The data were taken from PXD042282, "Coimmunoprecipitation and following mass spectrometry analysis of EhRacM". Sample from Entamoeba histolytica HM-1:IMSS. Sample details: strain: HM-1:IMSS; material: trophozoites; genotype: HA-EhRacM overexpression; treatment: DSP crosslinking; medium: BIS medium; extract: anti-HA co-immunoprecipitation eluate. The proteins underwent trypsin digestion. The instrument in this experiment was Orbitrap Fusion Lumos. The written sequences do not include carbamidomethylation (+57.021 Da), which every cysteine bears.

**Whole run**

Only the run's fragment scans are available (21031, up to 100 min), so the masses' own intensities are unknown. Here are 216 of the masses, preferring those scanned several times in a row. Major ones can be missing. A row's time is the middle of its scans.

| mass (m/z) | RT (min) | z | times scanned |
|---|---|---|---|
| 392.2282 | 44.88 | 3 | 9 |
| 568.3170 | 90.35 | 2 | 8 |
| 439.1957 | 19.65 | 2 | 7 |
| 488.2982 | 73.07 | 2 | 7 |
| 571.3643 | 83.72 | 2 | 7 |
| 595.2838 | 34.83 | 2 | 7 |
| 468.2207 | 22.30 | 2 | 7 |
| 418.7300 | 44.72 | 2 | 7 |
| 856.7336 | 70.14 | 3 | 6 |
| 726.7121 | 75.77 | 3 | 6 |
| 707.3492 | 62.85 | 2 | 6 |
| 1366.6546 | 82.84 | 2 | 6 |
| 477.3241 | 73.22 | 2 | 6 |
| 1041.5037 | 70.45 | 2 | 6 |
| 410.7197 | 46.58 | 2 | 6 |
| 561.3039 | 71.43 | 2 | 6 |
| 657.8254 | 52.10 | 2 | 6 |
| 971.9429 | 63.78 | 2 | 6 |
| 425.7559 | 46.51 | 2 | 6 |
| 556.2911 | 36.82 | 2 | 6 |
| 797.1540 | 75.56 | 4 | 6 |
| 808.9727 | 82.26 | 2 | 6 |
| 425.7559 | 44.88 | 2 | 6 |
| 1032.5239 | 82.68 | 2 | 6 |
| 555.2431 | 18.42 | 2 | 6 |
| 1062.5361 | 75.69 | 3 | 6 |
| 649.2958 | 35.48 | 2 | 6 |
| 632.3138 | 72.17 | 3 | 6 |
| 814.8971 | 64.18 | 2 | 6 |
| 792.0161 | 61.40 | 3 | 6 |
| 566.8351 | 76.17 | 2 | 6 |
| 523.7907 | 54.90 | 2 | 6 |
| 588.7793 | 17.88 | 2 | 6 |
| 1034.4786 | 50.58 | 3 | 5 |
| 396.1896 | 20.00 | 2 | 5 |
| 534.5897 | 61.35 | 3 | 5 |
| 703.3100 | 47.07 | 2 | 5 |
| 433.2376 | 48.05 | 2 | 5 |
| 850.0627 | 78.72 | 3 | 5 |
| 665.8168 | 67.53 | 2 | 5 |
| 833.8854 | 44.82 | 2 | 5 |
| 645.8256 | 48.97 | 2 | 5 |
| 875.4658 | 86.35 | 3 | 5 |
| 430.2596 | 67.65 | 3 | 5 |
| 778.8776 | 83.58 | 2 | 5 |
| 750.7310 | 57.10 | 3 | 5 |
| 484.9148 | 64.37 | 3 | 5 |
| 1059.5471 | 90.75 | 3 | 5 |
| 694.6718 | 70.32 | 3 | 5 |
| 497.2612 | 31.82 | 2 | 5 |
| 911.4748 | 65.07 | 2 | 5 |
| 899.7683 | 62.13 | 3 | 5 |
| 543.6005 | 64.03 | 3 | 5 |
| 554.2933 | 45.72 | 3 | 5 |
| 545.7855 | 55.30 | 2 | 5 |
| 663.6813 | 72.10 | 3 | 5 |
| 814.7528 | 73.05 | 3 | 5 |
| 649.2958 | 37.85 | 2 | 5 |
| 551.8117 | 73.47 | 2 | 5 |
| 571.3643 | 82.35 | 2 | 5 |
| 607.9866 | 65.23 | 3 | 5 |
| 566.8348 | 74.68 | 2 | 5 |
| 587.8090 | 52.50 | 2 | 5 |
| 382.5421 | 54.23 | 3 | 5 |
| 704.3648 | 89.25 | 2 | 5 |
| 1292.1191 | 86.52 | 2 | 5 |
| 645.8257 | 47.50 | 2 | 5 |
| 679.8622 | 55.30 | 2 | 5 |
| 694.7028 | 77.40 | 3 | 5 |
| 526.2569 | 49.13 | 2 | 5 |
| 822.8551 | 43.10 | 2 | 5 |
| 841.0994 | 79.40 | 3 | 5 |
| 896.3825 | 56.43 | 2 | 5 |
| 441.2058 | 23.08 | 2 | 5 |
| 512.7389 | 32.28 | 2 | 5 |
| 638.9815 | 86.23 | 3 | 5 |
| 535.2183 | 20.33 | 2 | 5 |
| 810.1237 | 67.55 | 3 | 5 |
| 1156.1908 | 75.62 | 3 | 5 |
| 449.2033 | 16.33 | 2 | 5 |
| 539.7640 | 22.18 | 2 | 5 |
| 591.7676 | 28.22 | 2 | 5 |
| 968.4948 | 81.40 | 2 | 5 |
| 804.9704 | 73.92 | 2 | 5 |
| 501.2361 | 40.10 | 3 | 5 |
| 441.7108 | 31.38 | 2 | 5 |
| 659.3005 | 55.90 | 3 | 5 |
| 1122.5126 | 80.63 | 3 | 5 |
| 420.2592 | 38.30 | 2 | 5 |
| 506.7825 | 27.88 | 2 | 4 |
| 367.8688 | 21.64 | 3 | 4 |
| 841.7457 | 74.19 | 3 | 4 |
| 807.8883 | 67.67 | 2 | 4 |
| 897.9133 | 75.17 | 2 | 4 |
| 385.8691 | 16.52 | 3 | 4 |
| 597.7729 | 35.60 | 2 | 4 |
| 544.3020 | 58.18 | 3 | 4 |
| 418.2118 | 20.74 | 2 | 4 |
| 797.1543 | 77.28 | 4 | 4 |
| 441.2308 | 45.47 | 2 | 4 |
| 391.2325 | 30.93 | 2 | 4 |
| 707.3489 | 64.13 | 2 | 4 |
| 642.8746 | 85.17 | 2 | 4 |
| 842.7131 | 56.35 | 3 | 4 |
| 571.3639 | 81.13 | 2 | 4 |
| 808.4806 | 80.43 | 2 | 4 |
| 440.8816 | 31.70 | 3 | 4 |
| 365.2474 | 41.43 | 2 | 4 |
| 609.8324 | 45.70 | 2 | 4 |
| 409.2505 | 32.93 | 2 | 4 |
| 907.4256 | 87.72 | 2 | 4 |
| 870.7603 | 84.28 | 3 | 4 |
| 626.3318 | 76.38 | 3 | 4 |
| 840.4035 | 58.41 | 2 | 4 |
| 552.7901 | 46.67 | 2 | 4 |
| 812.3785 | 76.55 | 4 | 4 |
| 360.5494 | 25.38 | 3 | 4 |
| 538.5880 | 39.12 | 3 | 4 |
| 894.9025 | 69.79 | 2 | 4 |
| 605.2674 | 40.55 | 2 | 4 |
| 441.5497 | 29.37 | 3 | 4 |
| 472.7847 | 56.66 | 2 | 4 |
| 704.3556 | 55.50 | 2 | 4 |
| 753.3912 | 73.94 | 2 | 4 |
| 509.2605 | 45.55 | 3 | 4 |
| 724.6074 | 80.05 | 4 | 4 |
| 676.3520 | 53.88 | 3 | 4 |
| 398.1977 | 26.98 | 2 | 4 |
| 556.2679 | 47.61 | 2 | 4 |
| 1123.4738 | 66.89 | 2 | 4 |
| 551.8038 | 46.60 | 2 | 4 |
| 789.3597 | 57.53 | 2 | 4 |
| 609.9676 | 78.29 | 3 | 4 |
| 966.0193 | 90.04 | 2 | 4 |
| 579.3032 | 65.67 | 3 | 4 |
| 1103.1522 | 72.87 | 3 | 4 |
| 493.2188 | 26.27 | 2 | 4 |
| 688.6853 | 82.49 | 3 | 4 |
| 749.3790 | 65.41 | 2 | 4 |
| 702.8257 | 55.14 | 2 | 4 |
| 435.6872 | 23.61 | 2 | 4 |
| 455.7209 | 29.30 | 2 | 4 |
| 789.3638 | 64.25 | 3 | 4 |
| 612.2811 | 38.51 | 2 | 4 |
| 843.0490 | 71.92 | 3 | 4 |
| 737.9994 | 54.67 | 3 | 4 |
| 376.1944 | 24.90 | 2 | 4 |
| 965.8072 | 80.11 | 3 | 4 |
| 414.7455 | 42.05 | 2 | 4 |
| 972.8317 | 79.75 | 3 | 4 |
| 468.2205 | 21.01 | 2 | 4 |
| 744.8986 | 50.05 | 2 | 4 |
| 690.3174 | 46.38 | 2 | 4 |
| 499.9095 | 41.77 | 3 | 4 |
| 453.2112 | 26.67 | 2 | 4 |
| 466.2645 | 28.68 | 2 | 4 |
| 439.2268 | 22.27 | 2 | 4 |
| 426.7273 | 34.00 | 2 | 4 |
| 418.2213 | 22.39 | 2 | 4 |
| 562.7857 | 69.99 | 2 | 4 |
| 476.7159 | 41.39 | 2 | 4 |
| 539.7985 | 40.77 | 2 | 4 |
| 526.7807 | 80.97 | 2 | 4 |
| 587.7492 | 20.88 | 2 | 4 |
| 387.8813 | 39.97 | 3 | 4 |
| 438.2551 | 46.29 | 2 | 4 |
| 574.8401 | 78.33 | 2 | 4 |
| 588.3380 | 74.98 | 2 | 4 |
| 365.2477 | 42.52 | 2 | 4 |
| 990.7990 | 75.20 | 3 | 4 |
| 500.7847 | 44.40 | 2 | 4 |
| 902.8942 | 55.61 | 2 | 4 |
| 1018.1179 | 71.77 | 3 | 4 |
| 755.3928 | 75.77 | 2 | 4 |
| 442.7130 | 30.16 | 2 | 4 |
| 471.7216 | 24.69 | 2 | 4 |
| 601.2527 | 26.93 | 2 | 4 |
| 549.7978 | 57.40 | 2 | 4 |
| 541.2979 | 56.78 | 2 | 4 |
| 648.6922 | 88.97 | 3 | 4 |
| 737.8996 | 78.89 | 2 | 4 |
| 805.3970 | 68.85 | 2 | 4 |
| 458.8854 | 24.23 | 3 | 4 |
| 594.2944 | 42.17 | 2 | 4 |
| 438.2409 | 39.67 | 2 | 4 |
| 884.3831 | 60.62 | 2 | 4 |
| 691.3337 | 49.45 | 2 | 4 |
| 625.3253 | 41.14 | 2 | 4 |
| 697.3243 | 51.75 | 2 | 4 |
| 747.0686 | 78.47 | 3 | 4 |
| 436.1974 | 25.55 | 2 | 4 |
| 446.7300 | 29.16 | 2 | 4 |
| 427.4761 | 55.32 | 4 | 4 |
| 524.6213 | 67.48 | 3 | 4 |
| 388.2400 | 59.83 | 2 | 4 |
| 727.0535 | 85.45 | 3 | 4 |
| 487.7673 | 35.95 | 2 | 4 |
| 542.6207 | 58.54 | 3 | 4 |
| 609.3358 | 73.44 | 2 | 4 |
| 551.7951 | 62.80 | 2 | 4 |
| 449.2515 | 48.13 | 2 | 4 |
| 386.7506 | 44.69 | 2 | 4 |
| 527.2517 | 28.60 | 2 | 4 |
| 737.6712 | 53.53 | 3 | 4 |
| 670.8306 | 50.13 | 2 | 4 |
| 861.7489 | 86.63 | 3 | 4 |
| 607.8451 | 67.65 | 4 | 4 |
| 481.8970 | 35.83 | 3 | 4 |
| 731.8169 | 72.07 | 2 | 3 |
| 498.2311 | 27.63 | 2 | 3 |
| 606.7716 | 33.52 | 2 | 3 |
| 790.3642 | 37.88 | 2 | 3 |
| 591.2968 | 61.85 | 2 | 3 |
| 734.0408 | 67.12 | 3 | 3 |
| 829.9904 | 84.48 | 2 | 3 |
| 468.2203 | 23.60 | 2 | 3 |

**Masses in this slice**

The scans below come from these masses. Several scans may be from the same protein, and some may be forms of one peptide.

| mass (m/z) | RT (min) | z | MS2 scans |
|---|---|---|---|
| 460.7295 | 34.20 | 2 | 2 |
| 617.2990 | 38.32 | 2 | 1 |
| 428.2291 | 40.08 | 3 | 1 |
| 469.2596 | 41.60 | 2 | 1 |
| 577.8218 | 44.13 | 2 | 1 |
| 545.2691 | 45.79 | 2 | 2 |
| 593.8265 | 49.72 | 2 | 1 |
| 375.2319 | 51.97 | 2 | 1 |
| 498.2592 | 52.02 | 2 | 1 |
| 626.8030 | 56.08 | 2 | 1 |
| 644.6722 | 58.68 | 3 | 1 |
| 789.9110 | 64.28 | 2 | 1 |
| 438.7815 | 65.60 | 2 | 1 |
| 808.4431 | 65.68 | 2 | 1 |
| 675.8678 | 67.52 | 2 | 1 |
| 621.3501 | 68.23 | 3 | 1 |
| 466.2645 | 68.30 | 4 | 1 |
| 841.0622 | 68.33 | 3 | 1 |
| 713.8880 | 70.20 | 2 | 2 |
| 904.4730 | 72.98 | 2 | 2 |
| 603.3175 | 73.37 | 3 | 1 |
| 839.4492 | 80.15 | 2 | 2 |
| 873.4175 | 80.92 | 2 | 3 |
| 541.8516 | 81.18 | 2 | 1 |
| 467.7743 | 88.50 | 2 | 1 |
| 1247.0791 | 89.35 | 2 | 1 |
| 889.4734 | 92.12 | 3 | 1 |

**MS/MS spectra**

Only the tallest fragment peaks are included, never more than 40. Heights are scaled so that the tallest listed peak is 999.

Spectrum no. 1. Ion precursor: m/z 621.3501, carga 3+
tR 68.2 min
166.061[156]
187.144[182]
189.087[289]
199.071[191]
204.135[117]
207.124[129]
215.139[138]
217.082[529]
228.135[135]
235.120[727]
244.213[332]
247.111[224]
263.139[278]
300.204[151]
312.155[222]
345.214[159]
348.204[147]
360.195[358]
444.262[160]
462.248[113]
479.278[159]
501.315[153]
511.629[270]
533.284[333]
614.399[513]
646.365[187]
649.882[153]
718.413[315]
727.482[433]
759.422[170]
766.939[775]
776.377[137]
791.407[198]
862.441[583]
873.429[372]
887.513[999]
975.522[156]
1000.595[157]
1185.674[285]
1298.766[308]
Candidate sequences:
1) DTLPHLNAICLLRPTK [confident, 99%]
Protein: Sec1 family protein (EHI_160900, A0A8U0WPJ0)
Explained peaks: 187.14 int TL-CO, 189.09 a(2), 199.07 b(2)-H2O, 207.12 int PH-CO, 215.14 int TL, 217.08 b(2), 228.14 int LN, 235.12 int PH, 312.16 b(3)-H2O, 345.21 y(3), 348.20 int LPH, 444.26 y(7) 2+, 462.25 int PHLN, 501.32 y(4), 511.63 y(13) 3+, 533.28 int PHLNA, 614.40 y(5), 646.37 int PHLNAI, 649.88 y(11) 2+, 718.41 y(12) 2+, 727.48 y(6), 759.42 b(13) 2+, 766.94 y(13) 2+, 791.41 b(7), 862.44 b(8), 887.51 y(7), 975.52 b(9), 1000.60 y(8), 1185.67 y(10), 1298.77 y(11)

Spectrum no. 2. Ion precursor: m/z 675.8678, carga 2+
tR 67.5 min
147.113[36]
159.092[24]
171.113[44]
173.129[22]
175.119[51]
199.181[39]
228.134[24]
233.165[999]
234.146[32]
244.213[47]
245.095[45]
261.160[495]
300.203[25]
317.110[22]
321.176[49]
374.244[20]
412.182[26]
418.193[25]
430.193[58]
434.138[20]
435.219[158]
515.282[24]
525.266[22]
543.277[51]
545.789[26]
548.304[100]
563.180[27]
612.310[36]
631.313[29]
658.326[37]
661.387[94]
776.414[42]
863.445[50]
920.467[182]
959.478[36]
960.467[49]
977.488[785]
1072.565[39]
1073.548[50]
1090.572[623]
Candidate sequences:
1) FIIGGSDLLNSSK [confident, 99%]
Protein: Sec1 family protein (EHI_160900, A0A8U0WPJ0)
Explained peaks: 147.11 y(1), 171.11 int IG, 228.13 int LN, 233.17 a(2), 234.15 y(2), 261.16 b(2), 317.11 int GGSD, 321.18 y(3), 374.24 b(3), 418.19 y(4)-NH3, 435.22 y(4), 545.79 y(11) 2+, 548.30 y(5), 661.39 y(6), 776.41 y(7), 863.45 y(8), 920.47 y(9), 959.48 y(10)-H2O, 960.47 y(10)-NH3, 977.49 y(10), 1072.57 y(11)-H2O, 1073.55 y(11)-NH3, 1090.57 y(11)

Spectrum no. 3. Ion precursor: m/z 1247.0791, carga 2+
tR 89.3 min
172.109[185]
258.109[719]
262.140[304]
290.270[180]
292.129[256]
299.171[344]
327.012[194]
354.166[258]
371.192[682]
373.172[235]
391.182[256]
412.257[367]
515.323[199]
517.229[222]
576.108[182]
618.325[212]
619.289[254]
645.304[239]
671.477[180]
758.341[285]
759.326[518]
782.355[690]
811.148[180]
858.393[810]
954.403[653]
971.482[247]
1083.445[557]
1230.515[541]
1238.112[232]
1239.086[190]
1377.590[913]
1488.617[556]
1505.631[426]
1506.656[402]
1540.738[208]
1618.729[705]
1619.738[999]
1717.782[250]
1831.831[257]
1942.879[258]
Candidate sequences:
1) QELYQNVIQFFEGDYEVEDK [confident, 99%]
Protein: Sec1 family protein (EHI_160900, A0A8U0WPJ0)
Explained peaks: 258.11 b(2), 262.14 y(2), 292.13 int YQ, 354.17 b(3)-NH3, 371.19 b(3), 373.17 y(3)-H2O, 391.18 y(3), 517.23 b(4)-NH3, 619.29 y(5), 758.34 b(6)-H2O, 759.33 b(6)-NH3, 782.36 y(6), 858.39 b(7)-NH3, 954.40 y(8), 971.48 b(8)-NH3, 1083.45 y(9), 1230.52 y(10), 1377.59 y(11), 1488.62 y(12)-NH3, 1505.63 y(12), 1618.73 y(13), 1619.74 y(13) isotope, 1717.78 y(14), 1831.83 y(15), 1942.88 y(16)-NH3

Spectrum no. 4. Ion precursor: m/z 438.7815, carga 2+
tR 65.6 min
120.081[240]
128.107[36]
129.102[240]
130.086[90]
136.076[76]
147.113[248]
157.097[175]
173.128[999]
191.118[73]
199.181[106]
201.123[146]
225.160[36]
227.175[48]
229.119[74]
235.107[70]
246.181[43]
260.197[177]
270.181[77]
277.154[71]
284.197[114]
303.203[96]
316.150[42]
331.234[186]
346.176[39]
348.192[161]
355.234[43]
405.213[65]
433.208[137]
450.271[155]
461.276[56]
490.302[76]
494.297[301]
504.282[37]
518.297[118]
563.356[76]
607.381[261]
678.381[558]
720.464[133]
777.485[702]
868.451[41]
Candidate sequences:
1) VGLLYALK [confident, 99%]
Protein: Sec1 family protein (EHI_160900, A0A8U0WPJ0)
Explained peaks: 129.10 a(2), 130.09 y(1)-NH3, 136.08 imm. Y, 147.11 y(1), 157.10 b(2), 199.18 int LL-CO, 227.18 int LL, 235.11 int YA, 260.20 y(2), 270.18 b(3), 277.15 int LY, 284.20 int GLL, 331.23 y(3), 348.19 int LYA, 461.28 int LLYA, 494.30 y(4), 607.38 y(5), 720.46 y(6), 777.49 y(7)
Probably mixed in: SIDIFGVK (2+, m/z 439.75): 201.12 b(2), 246.18 y(2), 303.20 y(3), 316.15 b(3), 450.27 y(4), 563.36 y(5), 678.38 y(6)

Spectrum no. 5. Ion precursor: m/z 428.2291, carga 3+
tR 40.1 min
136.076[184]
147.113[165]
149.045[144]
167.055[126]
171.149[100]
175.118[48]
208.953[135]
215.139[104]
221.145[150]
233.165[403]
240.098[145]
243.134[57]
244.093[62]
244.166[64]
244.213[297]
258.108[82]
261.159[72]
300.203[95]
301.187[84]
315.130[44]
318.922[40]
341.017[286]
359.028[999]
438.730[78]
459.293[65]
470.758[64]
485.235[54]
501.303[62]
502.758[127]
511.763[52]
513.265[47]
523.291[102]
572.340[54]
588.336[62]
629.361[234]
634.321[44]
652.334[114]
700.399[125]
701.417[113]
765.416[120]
Candidate sequences:
1) FIEQLETM[+15.9949]KK [confident, 99%]
Protein: Sec1 family protein (EHI_160900, A0A8U0WPJ0)
Explained peaks: 147.11 y(1), 233.17 a(2), 261.16 b(2), 438.73 y(7)-NH3 2+, 459.29 y(4)-CH4SO, 502.76 y(8)-H2O 2+, 511.76 y(8) 2+, 523.29 y(4), 588.34 y(5)-CH4SO, 634.32 y(5)-H2O, 652.33 y(5), 701.42 y(6)-CH4SO, 765.42 y(6)
Probably mixed in: VVAGDAAAGASLGPK (3+, m/z 428.57): 244.17 y(2), 301.19 y(3), 501.30 y(5), 513.27 b(6), 572.34 y(6), 629.36 y(7), 700.40 y(8)

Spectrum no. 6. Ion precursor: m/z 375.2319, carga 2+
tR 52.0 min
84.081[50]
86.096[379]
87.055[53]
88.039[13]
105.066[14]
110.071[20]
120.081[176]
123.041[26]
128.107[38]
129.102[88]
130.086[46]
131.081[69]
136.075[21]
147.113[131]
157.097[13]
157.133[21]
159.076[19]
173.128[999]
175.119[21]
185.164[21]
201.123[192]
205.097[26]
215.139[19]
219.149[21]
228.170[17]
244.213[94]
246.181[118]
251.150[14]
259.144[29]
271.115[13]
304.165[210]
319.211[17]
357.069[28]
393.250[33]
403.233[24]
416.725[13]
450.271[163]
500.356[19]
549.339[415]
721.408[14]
Candidate sequences:
1) SIVGFVK [confident, 99%]
Protein: Sec1 family protein (EHI_160900, A0A8U0WPJ0)
Explained peaks: 84.08 imm. K-NH3, 86.10 imm. L/I, 120.08 imm. F, 129.10 y(1)-H2O, 130.09 y(1)-NH3, 147.11 y(1), 157.10 int VG, 173.13 a(2), 201.12 b(2), 205.10 int GF, 228.17 y(2)-H2O, 246.18 y(2), 304.17 int VGF, 393.25 y(3), 403.23 int VGFV, 450.27 y(4), 549.34 y(5)

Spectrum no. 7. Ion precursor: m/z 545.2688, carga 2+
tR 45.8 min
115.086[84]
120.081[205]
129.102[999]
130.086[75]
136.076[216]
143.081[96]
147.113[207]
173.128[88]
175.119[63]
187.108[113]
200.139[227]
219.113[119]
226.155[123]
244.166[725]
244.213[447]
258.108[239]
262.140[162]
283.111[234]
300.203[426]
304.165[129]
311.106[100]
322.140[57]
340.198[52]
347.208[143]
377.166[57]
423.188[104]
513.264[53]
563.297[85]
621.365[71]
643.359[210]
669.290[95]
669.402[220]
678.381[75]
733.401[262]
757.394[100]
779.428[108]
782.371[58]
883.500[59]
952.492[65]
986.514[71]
Candidate sequences:
1) M[+15.9949]YTSYAIPK [confident, 99%]
Protein: Galactose/N-acetyl-D-galactosamine lectin light subunit 1 (lgl1, Q03077)
Explained peaks: 129.10 y(1)-H2O, 130.09 y(1)-NH3, 136.08 imm. Y, 147.11 y(1), 226.16 y(2)-H2O, 244.17 y(2), 283.11 a(2), 311.11 b(2), 322.14 int SYA, 423.19 int TSYA, 669.29 b(6)-CH4SO, 678.38 y(6), 779.43 y(7), 782.37 b(7)-CH4SO

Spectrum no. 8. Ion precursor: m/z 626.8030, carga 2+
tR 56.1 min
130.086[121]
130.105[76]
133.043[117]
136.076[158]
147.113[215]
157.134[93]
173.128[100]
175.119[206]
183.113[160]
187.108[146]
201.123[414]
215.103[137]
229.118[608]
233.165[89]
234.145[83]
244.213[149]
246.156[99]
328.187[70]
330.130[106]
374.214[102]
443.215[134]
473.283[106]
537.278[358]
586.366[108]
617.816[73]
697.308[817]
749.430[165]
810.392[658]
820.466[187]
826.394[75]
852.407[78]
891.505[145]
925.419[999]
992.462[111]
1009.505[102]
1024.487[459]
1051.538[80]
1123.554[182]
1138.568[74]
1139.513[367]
Candidate sequences:
1) LDVDLCYQAR [confident, 99%]
Protein: Galactose/N-acetyl-D-galactosamine lectin light subunit 1 (lgl1, Q03077)
Explained peaks: 133.04 imm. C(cam), 136.08 imm. Y, 175.12 y(1), 187.11 int DV-CO, 201.12 a(2), 215.10 int DV, 229.12 b(2), 246.16 y(2), 328.19 b(3), 330.13 int DVD, 374.21 y(3), 443.22 b(4), 537.28 y(4), 697.31 y(5), 810.39 y(6), 925.42 y(7), 1024.49 y(8), 1139.51 y(9)

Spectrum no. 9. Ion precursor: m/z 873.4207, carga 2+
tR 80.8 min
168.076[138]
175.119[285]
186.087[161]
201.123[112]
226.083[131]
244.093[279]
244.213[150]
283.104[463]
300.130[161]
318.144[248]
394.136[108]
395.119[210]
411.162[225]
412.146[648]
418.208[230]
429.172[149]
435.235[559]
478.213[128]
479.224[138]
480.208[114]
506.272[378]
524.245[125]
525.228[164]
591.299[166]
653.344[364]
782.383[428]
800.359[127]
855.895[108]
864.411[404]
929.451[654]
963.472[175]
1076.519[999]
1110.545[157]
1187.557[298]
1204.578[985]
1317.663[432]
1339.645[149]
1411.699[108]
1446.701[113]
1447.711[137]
Candidate sequences:
1) QGNELQFFEFAPYR [confident, 99%]
Protein: Galactose/N-acetyl-D-galactosamine lectin light subunit 1 (lgl1, Q03077)
Explained peaks: 168.08 b(2)-H2O, 175.12 y(1), 186.09 b(2), 226.08 int NE-H2O, 244.09 int NE, 283.10 b(3)-NH3, 300.13 b(3), 411.16 b(4)-H2O, 412.15 b(4)-NH3, 418.21 y(3)-NH3, 429.17 b(4), 435.24 y(3), 506.27 y(4), 524.25 b(5)-H2O, 525.23 b(5)-NH3, 653.34 y(5), 782.38 y(6), 800.36 b(7)-NH3, 864.41 precursor-H2O 2+, 929.45 y(7), 1076.52 y(8), 1187.56 y(9)-NH3, 1204.58 y(9), 1317.66 y(10), 1446.70 y(11), 1447.71 y(11) isotope

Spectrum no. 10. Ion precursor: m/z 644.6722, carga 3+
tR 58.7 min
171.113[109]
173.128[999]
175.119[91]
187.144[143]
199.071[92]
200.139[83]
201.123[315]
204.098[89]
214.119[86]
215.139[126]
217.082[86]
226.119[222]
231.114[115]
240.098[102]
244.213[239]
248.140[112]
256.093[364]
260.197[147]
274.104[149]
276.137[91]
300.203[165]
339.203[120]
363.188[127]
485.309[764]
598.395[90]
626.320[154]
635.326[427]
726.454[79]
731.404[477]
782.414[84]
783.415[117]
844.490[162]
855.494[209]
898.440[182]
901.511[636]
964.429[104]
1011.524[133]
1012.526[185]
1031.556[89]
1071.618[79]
Candidate sequences:
1) SLEEM[+15.9949]KETIEQIPQLK [probable, 90%]
Protein: Sec1 family protein (EHI_160900, A0A8U0WPJ0)
Explained peaks: 173.13 a(2), 201.12 b(2), 260.20 y(2), 339.20 int QIP, 485.31 y(4), 598.40 y(5), 726.45 y(6), 855.49 y(7), 964.43 b(8)

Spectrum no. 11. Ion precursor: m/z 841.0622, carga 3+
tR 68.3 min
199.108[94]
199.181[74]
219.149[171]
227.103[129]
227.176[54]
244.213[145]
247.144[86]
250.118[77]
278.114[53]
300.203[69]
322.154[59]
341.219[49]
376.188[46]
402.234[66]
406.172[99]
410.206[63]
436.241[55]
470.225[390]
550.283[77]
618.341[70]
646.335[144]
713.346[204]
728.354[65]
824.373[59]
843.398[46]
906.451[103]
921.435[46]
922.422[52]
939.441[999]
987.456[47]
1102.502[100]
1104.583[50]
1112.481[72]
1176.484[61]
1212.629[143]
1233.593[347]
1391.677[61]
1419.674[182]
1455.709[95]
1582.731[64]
Candidate sequences:
1) FVYVHPYPTEWYPEYNSTTK [confident, 99%]
Protein: Galactose/N-acetyl-D-galactosamine lectin light subunit 1 (lgl1, Q03077)
Explained peaks: 199.11 int PT, 219.15 a(2), 227.10 int PE, 247.14 b(2), 250.12 int YN-CO, 278.11 int YN, 410.21 b(3), 436.24 y(4), 470.23 y(8) 2+, 550.28 y(5), 618.34 a(5), 646.34 b(5), 713.35 y(6), 824.37 y(7)-H2O, 906.45 b(7), 921.44 y(8)-H2O, 922.42 y(8)-NH3, 939.44 y(8), 1102.50 y(9), 1233.59 b(10), 1391.68 a(11), 1419.67 b(11), 1582.73 b(12)

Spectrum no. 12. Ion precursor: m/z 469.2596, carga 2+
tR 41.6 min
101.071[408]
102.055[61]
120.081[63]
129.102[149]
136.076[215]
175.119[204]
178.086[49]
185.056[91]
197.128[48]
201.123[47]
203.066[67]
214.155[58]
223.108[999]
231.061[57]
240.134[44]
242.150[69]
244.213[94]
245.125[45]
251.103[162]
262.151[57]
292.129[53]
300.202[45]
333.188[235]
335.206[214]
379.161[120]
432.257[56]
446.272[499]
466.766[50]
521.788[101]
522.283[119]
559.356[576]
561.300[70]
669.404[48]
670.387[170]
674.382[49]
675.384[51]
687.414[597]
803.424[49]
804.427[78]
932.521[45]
Candidate sequences:
1) SYQIIASR [confident, 99%]
Protein: Galactose/N-acetyl-D-galactosamine lectin light subunit 1 (lgl1, Q03077)
Explained peaks: 101.07 imm. Q, 136.08 imm. Y, 175.12 y(1), 214.16 int QI-CO, 223.11 a(2), 242.15 int QI, 245.13 y(2)-NH3, 251.10 b(2), 262.15 y(2), 292.13 int YQ, 333.19 y(3), 335.21 y(6)-H2O 2+, 379.16 b(3), 446.27 y(4), 559.36 y(5), 669.40 y(6)-H2O, 670.39 y(6)-NH3, 687.41 y(6)

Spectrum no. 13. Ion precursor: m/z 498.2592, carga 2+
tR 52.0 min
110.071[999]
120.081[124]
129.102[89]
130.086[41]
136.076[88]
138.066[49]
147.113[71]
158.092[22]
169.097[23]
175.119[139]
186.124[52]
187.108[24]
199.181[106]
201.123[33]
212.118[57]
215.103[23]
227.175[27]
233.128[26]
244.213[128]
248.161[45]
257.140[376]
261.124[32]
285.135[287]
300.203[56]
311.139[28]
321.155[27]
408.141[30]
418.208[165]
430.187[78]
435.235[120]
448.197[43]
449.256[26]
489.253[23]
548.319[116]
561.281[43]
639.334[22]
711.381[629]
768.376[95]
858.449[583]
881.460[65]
Candidate sequences:
1) HFYLPYR [confident, 99%]
Protein: Galactose/N-acetyl-D-galactosamine lectin light subunit 1 (lgl1, Q03077)
Explained peaks: 110.07 imm. H, 120.08 imm. F, 136.08 imm. Y, 158.09 y(1)-NH3, 175.12 y(1), 233.13 int PY-CO, 257.14 a(2), 261.12 int PY, 285.14 b(2), 311.14 int FY, 321.16 y(2)-NH3, 418.21 y(3)-NH3, 430.19 b(3)-H2O, 435.24 y(3), 448.20 b(3), 489.25 precursor-H2O 2+, 548.32 y(4), 561.28 b(4), 711.38 y(5), 858.45 y(6)

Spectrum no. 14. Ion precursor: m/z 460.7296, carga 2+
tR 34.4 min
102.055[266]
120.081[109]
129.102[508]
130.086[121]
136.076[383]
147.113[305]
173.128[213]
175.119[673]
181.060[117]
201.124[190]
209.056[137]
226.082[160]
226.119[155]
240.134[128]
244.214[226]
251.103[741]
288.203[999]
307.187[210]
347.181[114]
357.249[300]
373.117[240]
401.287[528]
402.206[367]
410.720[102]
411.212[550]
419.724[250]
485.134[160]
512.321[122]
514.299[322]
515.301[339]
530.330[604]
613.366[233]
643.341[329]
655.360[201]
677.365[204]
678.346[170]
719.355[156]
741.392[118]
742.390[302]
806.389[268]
Candidate sequences:
1) ENM[+15.9949]ELLR [confident, 99%]
Protein: Sec1 family protein (EHI_160900, A0A8U0WPJ0)
Explained peaks: 102.06 a(1), 175.12 y(1), 226.08 b(2)-H2O, 288.20 y(2), 373.12 b(3)-H2O, 401.29 y(3), 512.32 y(4)-H2O, 530.33 y(4), 613.37 y(5)-CH4SO, 677.37 y(5)

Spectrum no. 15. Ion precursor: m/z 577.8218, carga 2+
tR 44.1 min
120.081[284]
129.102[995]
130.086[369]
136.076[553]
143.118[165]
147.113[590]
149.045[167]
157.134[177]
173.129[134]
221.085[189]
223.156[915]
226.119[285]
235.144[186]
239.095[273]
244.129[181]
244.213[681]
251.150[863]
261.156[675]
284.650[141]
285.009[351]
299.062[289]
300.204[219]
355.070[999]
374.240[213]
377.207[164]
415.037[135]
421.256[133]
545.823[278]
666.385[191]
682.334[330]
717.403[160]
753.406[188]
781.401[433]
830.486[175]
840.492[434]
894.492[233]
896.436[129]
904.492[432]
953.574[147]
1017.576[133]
Candidate sequences:
1) HLGIM[+15.9949]NVINK [confident, 99%]
Protein: Sec1 family protein (EHI_160900, A0A8U0WPJ0)
Explained peaks: 129.10 y(1)-H2O, 130.09 y(1)-NH3, 147.11 y(1), 223.16 a(2), 244.13 y(2)-NH3, 251.15 b(2), 261.16 y(2), 284.65 b(5) 2+, 374.24 y(3), 421.26 b(4), 545.82 precursor-CH4SO 2+, 682.33 b(6), 717.40 b(7)-CH4SO, 753.41 a(7), 781.40 b(7), 830.49 b(8)-CH4SO, 840.49 y(8)-CH4SO, 894.49 b(8), 904.49 y(8), 953.57 y(9)-CH4SO, 1017.58 y(9)

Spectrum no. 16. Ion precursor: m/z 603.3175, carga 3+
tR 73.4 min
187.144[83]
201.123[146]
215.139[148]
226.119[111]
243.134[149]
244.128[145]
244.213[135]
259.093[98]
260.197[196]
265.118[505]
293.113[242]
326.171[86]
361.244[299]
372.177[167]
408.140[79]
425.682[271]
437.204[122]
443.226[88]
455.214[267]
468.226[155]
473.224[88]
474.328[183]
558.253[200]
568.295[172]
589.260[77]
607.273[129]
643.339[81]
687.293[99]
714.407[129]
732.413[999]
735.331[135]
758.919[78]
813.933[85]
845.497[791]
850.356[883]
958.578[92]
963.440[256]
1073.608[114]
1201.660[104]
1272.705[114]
Candidate sequences:
1) YEDKAQDIIEELTIK [confident, 99%]
Protein: Sec1 family protein (EHI_160900, A0A8U0WPJ0)
Explained peaks: 187.14 int LT-CO, 215.14 int LT, 243.13 int IE, 244.13 int DK, 259.09 int EE, 260.20 y(2), 265.12 a(2), 293.11 b(2), 361.24 y(3), 372.18 int IEE, 408.14 b(3), 425.68 b(7) 2+, 443.23 int DKAQ, 473.22 int EELT, 474.33 y(4), 589.26 b(5)-H2O, 607.27 b(5), 714.41 y(6)-H2O, 732.41 y(6), 735.33 b(6), 813.93 y(14)-H2O 2+, 845.50 y(7), 850.36 b(7), 958.58 y(8), 963.44 b(8), 1073.61 y(9), 1201.66 y(10), 1272.71 y(11)

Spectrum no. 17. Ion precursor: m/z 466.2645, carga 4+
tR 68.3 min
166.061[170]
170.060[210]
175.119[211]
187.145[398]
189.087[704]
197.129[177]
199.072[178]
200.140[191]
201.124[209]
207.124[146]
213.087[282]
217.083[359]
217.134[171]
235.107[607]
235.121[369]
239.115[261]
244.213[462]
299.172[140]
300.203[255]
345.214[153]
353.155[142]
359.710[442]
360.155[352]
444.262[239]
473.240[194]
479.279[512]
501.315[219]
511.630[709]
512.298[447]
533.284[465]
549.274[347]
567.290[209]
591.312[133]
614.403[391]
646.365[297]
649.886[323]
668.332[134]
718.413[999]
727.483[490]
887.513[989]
The same neutral mass as scan 1, at another charge and at about the same time. Shared peaks include that scan's y(4), y(5), y(6), y(7), y(7) 2+, y(11) 2+, y(12) 2+ and y(13) 3+.
Candidate sequences:
1) DTLPHLNAICLLRPTK [confident, 99%]
Protein: Sec1 family protein (EHI_160900, A0A8U0WPJ0)
Explained peaks: 189.09 a(2), 199.07 b(2)-H2O, 207.12 int PH-CO, 217.08 b(2), 235.12 int PH, 299.17 int LNA, 345.21 y(3), 444.26 y(7) 2+, 479.28 y(12) 3+, 501.32 y(4), 511.63 y(13) 3+, 533.28 int PHLNA, 614.40 y(5), 646.37 int PHLNAI, 649.89 y(11) 2+, 718.41 y(12) 2+, 727.48 y(6), 887.51 y(7)

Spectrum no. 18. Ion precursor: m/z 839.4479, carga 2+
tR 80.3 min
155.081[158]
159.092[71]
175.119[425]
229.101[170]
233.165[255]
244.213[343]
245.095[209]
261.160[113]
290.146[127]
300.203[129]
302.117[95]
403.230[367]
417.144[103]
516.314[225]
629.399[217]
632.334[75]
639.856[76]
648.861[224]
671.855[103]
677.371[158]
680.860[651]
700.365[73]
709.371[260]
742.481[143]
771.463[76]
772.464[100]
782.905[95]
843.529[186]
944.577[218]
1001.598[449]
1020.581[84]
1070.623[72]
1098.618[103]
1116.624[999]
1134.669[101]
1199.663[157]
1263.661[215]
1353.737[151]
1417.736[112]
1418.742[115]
Candidate sequences:
1) IFGPM[+15.9949]N[+0.9840]GTTLLILDR [confident, 99%]
Protein: Sec1 family protein (EHI_160900, A0A8U0WPJ0)
Explained peaks: 155.08 int GP, 175.12 y(1), 233.17 a(2), 245.10 int PM[+15.9949], 261.16 b(2), 290.15 y(2), 302.12 int GPM[+15.9949], 403.23 y(3), 417.14 int GPM[+15.9949]N[+0.9840], 516.31 y(4), 629.40 y(5), 632.33 y(11) 2+, 648.86 y(12)-CH4SO 2+, 671.86 y(12)-H2O 2+, 677.37 y(13)-CH4SO 2+, 680.86 y(12) 2+, 700.37 y(13)-H2O 2+, 709.37 y(13) 2+, 742.48 y(6), 782.91 y(14) 2+, 843.53 y(7), 944.58 y(8), 1001.60 y(9), 1098.62 y(10)-H2O, 1116.62 y(10), 1199.66 y(11)-CH4SO, 1263.66 y(11), 1353.74 y(13)-CH4SO, 1417.74 y(13), 1418.74 y(13) isotope

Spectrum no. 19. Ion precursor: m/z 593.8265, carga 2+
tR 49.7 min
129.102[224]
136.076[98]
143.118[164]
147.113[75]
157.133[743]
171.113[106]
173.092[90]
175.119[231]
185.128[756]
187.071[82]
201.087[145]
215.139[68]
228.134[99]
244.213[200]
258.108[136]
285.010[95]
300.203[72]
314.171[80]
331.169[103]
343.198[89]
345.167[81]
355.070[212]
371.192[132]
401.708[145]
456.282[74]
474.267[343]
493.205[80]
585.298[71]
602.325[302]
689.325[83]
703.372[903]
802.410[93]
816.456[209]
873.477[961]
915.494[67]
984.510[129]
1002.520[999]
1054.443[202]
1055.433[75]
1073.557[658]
Candidate sequences:
1) IAEGLTQGLER [confident, 99%]
Protein: Sec1 family protein (EHI_160900, A0A8U0WPJ0)
Explained peaks: 143.12 int GL-CO, 157.13 a(2), 171.11 int GL, 173.09 int AE-CO, 175.12 y(1), 185.13 b(2), 187.07 int EG, 201.09 int AE, 215.14 int LT, 258.11 int AEG, 314.17 b(3), 343.20 a(4), 371.19 b(4), 474.27 y(4), 585.30 y(5)-NH3, 602.33 y(5), 703.37 y(6), 816.46 y(7), 873.48 y(8), 984.51 y(9)-H2O, 1002.52 y(9), 1073.56 y(10)

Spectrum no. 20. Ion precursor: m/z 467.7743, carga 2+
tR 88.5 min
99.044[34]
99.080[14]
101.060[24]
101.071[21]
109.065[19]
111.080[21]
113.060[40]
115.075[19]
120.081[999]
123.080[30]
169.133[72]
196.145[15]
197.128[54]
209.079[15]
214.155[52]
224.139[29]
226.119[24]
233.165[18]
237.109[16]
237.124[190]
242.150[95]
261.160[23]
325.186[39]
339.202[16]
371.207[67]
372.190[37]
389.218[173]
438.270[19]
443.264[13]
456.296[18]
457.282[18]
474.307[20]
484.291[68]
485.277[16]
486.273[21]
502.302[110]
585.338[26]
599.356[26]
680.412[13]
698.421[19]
Candidate sequences:
1) QIFIPVFA [confident, 99%]
Protein: Galactose/N-acetyl-D-galactosamine lectin light subunit 1 (lgl1, Q03077)
Explained peaks: 101.07 a(1), 120.08 imm. F, 169.13 int PV-CO, 197.13 int PV, 214.16 a(2), 224.14 b(2)-H2O, 233.17 int IF-CO, 237.12 y(2), 242.15 b(2), 261.16 int IF, 371.21 b(3)-H2O, 372.19 b(3)-NH3, 389.22 b(3), 457.28 int FIPV, 474.31 a(4), 484.29 b(4)-H2O, 485.28 b(4)-NH3, 502.30 b(4), 599.36 b(5), 680.41 b(6)-H2O, 698.42 b(6)

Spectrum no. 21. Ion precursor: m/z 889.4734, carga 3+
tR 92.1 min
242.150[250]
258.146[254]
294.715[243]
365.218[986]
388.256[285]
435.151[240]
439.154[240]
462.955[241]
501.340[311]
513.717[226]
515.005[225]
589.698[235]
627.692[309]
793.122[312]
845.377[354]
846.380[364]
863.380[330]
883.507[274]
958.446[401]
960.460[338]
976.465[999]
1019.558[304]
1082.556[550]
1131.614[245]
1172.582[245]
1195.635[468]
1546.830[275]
Candidate sequences:
1) ALIM[+15.9949]DSDTIPVVSILFGM[+15.9949]TEIIQK [probable, 90%]
Protein: Sec1 family protein (EHI_160900, A0A8U0WPJ0)
Explained peaks: 242.15 int IQ, 258.15 y(2)-NH3, 388.26 y(3), 435.15 int GM[+15.9949]TE, 501.34 y(4), 845.38 b(8)-H2O, 846.38 b(8)-H2O isotope, 863.38 b(8), 958.45 b(9)-H2O, 976.47 b(9), 1082.56 y(9), 1172.58 b(11), 1195.64 y(10)

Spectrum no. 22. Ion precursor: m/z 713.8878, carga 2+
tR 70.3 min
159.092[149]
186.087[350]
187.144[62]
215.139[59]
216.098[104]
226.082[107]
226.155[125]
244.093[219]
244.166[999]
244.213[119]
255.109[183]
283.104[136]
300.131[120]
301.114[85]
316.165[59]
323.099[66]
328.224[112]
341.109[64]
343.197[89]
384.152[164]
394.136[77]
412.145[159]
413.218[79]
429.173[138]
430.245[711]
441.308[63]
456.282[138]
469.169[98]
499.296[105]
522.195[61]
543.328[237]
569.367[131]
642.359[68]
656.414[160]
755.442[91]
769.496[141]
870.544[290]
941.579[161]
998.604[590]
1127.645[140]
Candidate sequences:
1) GGANEGATLIIWPK [confident, 99%]
Protein: Galactose/N-acetyl-D-galactosamine lectin light subunit 1 (lgl1, Q03077)
Explained peaks: 159.09 imm. W, 186.09 b(3), 187.14 int TL-CO, 215.14 int TL, 216.10 int NE-CO, 226.08 int NE-H2O, 226.16 y(2)-H2O, 244.09 int NE, 244.17 y(2), 283.10 b(4)-NH3, 300.13 b(4), 301.11 int NEG, 328.22 int TLI, 343.20 int GATL, 412.15 b(5)-NH3, 413.22 y(3)-NH3, 429.17 b(5), 430.25 y(3), 441.31 int TLII, 469.17 b(6)-NH3, 543.33 y(4), 656.41 y(5), 769.50 y(6), 870.54 y(7), 941.58 y(8), 998.60 y(9), 1127.65 y(10)

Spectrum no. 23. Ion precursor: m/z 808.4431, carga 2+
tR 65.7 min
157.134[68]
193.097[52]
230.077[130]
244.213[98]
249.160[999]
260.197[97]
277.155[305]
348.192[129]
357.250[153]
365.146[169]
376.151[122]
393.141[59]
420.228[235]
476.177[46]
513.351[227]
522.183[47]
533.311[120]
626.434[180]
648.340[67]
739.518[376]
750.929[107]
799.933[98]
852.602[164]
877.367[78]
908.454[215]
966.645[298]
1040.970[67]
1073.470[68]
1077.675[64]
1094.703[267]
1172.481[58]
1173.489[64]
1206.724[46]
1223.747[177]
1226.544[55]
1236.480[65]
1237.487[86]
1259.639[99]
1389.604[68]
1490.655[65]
Candidate sequences:
1) N[+0.9840]GGYEQNILLRPLK [confident, 99%]
Protein: Galactose/N-acetyl-D-galactosamine lectin light subunit 1 (lgl1, Q03077)
Explained peaks: 230.08 b(3), 260.20 y(2), 357.25 y(3), 365.15 a(4), 393.14 b(4), 513.35 y(4), 522.18 b(5), 626.43 y(5), 739.52 y(6), 750.93 y(13) 2+, 799.93 precursor-NH3 2+, 852.60 y(7), 877.37 b(8), 966.65 y(8), 1077.68 y(9)-NH3, 1094.70 y(9), 1206.72 y(10)-NH3, 1223.75 y(10), 1259.64 b(11)

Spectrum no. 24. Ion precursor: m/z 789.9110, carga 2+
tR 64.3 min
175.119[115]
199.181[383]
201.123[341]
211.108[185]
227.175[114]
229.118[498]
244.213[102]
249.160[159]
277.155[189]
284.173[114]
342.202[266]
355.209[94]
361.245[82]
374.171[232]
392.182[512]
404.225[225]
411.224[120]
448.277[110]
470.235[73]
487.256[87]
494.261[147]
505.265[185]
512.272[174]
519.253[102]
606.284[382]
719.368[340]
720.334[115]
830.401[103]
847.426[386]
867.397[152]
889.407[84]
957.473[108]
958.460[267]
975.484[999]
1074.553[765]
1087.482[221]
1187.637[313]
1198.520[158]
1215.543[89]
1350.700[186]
Candidate sequences:
1) EVYLVQQLSDQTR [confident, 99%]
Protein: Sec1 family protein (EHI_160900, A0A8U0WPJ0)
Explained peaks: 175.12 y(1), 201.12 a(2), 211.11 b(2)-H2O, 229.12 b(2), 249.16 int YL-CO, 277.16 int YL, 374.17 b(3)-H2O, 392.18 b(3), 404.23 y(3), 487.26 b(4)-H2O, 505.27 b(4), 519.25 y(4), 606.28 y(5), 719.37 y(6), 830.40 y(7)-NH3, 847.43 y(7), 957.47 y(8)-H2O, 958.46 y(8)-NH3, 975.48 y(8), 1074.55 y(9), 1187.64 y(10), 1350.70 y(11)
Probably mixed in: IIGQNTDM[+15.9949]YVQGYFSYDAHK (3+, m/z 789.36): 227.18 b(2), 284.17 y(2), 355.21 y(3), 470.24 y(4), 720.33 y(6), 867.40 y(7), 889.41 b(8), 1087.48 y(9), 1215.54 y(10)

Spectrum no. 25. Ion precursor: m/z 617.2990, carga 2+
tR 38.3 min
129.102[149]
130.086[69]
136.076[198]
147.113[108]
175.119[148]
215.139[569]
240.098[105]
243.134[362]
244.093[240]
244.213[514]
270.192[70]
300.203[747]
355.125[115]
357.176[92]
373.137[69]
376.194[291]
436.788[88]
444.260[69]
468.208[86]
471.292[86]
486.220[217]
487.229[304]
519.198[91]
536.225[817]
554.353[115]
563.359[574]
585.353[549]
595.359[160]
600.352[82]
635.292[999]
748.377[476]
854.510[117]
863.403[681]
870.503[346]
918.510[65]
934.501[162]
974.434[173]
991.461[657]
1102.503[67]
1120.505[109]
Candidate sequences:
1) LEQDIVCGSGR [confident, 99%]
Protein: Sec1 family protein (EHI_160900, A0A8U0WPJ0)
Explained peaks: 175.12 y(1), 215.14 a(2), 243.13 b(2), 244.09 int QD, 355.13 int EQD-H2O, 357.18 int QDI, 373.14 int EQD, 376.19 y(4), 468.21 b(4)-H2O, 486.22 b(4), 487.23 y(9)-H2O 2+, 519.20 y(5)-NH3, 536.23 y(5), 635.29 y(6), 748.38 y(7), 863.40 y(8), 974.43 y(9)-NH3, 991.46 y(9), 1102.50 y(10)-H2O, 1120.51 y(10)

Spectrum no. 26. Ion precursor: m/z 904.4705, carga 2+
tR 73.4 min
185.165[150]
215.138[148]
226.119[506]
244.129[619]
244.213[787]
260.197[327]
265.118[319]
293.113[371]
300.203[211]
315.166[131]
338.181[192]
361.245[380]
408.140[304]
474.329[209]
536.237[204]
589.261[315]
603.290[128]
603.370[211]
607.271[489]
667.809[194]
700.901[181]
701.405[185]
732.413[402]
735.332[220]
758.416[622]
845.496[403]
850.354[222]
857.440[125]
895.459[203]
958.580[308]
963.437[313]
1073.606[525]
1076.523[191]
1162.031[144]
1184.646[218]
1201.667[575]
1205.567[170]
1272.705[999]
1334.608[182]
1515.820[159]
The same neutral mass as scan 16, at another charge and at about the same time. Shared peaks include that scan's y(3), y(4), y(6), y(7), y(8), y(9), y(10) and y(11).
Candidate sequences:
1) YEDKAQDIIEELTIK [confident, 99%]
Protein: Sec1 family protein (EHI_160900, A0A8U0WPJ0)
Explained peaks: 215.14 int LT, 244.13 int DK, 260.20 y(2), 265.12 a(2), 293.11 b(2), 315.17 int DKA, 361.25 y(3), 408.14 b(3), 474.33 y(4), 536.24 b(4), 589.26 b(5)-H2O, 603.29 b(10) 2+, 603.37 y(5), 607.27 b(5), 667.81 b(11) 2+, 700.90 y(12) 2+, 701.41 y(12) 2+ isotope, 732.41 y(6), 735.33 b(6), 758.42 y(13) 2+, 845.50 y(7), 850.35 b(7), 895.46 precursor-H2O 2+, 958.58 y(8), 963.44 b(8), 1073.61 y(9), 1076.52 b(9), 1184.65 y(10)-NH3, 1201.67 y(10), 1205.57 b(10), 1272.71 y(11), 1334.61 b(11), 1515.82 y(13)

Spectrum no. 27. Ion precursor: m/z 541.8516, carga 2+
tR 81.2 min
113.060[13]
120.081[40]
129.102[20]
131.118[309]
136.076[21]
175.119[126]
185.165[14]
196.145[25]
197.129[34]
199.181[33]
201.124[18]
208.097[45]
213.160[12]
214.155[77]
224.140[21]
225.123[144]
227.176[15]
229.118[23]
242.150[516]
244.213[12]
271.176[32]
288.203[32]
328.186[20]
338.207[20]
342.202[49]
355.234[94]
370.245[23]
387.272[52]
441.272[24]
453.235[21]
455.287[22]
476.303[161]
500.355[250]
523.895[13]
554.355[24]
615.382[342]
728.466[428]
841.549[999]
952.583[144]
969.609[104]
Candidate sequences:
1) IQLIDIVLR [confident, 99%]
Protein: Sec1 family protein (EHI_160900, A0A8U0WPJ0)
Explained peaks: 175.12 y(1), 185.17 int IV-CO, 199.18 int LI-CO, 201.12 int ID-CO, 213.16 int IV, 214.16 a(2), 224.14 b(2)-H2O, 225.12 b(2)-NH3, 227.18 int LI, 229.12 int ID, 242.15 b(2), 271.18 y(2)-NH3, 288.20 y(2), 328.19 int DIV, 338.21 b(3)-NH3, 342.20 int LID, 355.23 b(3), 370.25 y(3)-NH3, 387.27 y(3), 441.27 int IDIV, 455.29 int LIDI, 476.30 y(8)-H2O 2+, 500.36 y(4), 615.38 y(5), 728.47 y(6), 841.55 y(7), 952.58 y(8)-NH3, 969.61 y(8)

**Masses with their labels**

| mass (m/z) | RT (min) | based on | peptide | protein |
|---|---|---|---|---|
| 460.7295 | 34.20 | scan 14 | ENM[+15.9949]ELLR | Sec1 family protein (A0A8U0WPJ0) |
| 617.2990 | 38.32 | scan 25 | LEQDIVCGSGR | Sec1 family protein (A0A8U0WPJ0) |
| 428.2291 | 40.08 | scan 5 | FIEQLETM[+15.9949]KK | Sec1 family protein (A0A8U0WPJ0) |
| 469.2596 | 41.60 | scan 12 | SYQIIASR | lgl1 |
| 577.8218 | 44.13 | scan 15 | HLGIM[+15.9949]NVINK | Sec1 family protein (A0A8U0WPJ0) |
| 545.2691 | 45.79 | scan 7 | M[+15.9949]YTSYAIPK | lgl1 |
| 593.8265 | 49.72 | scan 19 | IAEGLTQGLER | Sec1 family protein (A0A8U0WPJ0) |
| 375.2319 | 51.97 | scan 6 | SIVGFVK | Sec1 family protein (A0A8U0WPJ0) |
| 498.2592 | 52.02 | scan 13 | HFYLPYR | lgl1 |
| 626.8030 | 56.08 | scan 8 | LDVDLCYQAR | lgl1 |
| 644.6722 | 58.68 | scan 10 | SLEEM[+15.9949]KETIEQIPQLK | Sec1 family protein (A0A8U0WPJ0) |
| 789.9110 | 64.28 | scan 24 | EVYLVQQLSDQTR | Sec1 family protein (A0A8U0WPJ0) |
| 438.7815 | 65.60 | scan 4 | VGLLYALK | Sec1 family protein (A0A8U0WPJ0) |
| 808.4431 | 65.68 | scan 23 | N[+0.9840]GGYEQNILLRPLK | lgl1 |
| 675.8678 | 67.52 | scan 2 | FIIGGSDLLNSSK | Sec1 family protein (A0A8U0WPJ0) |
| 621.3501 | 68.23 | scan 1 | DTLPHLNAICLLRPTK | Sec1 family protein (A0A8U0WPJ0) |
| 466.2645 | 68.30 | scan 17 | DTLPHLNAICLLRPTK | Sec1 family protein (A0A8U0WPJ0) |
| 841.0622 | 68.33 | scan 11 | FVYVHPYPTEWYPEYNSTTK | lgl1 |
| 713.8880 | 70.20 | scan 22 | GGANEGATLIIWPK | lgl1 |
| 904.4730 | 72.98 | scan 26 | YEDKAQDIIEELTIK | Sec1 family protein (A0A8U0WPJ0) |
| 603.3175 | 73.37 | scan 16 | YEDKAQDIIEELTIK | Sec1 family protein (A0A8U0WPJ0) |
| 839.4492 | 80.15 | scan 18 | IFGPM[+15.9949]N[+0.9840]GTTLLILDR | Sec1 family protein (A0A8U0WPJ0) |
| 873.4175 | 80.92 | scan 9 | QGNELQFFEFAPYR | lgl1 |
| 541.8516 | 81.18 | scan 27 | IQLIDIVLR | Sec1 family protein (A0A8U0WPJ0) |
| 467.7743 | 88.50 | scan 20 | QIFIPVFA | lgl1 |
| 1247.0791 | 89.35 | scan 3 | QELYQNVIQFFEGDYEVEDK | Sec1 family protein (A0A8U0WPJ0) |
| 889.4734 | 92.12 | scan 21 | ALIM[+15.9949]DSDTIPVVSILFGM[+15.9949]TEIIQK | Sec1 family protein (A0A8U0WPJ0) |

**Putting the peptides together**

- Scans 1, 2, 3, 4, 5, 6, 10, 14, 15, 16, 17, 18, 19, 21, 24, 25, 26 and 27: 16 peptides of Sec1 family protein (EHI_160900, A0A8U0WPJ0). These scans cover residues 23-82, 187-197, 201-215, 294-309, 318-327, 340-370, 373-395, 402-410, 427-433 and 507-529 of its 529 residues.
- Scans 7, 8, 9, 11, 12, 13, 20, 22 and 23: 9 peptides of Galactose/N-acetyl-D-galactosamine lectin light subunit 1 (lgl1, Q03077). These scans cover residues 119-155, 162-175, 190-209, 229-245, 266-273 and 281-288 of its 288 residues.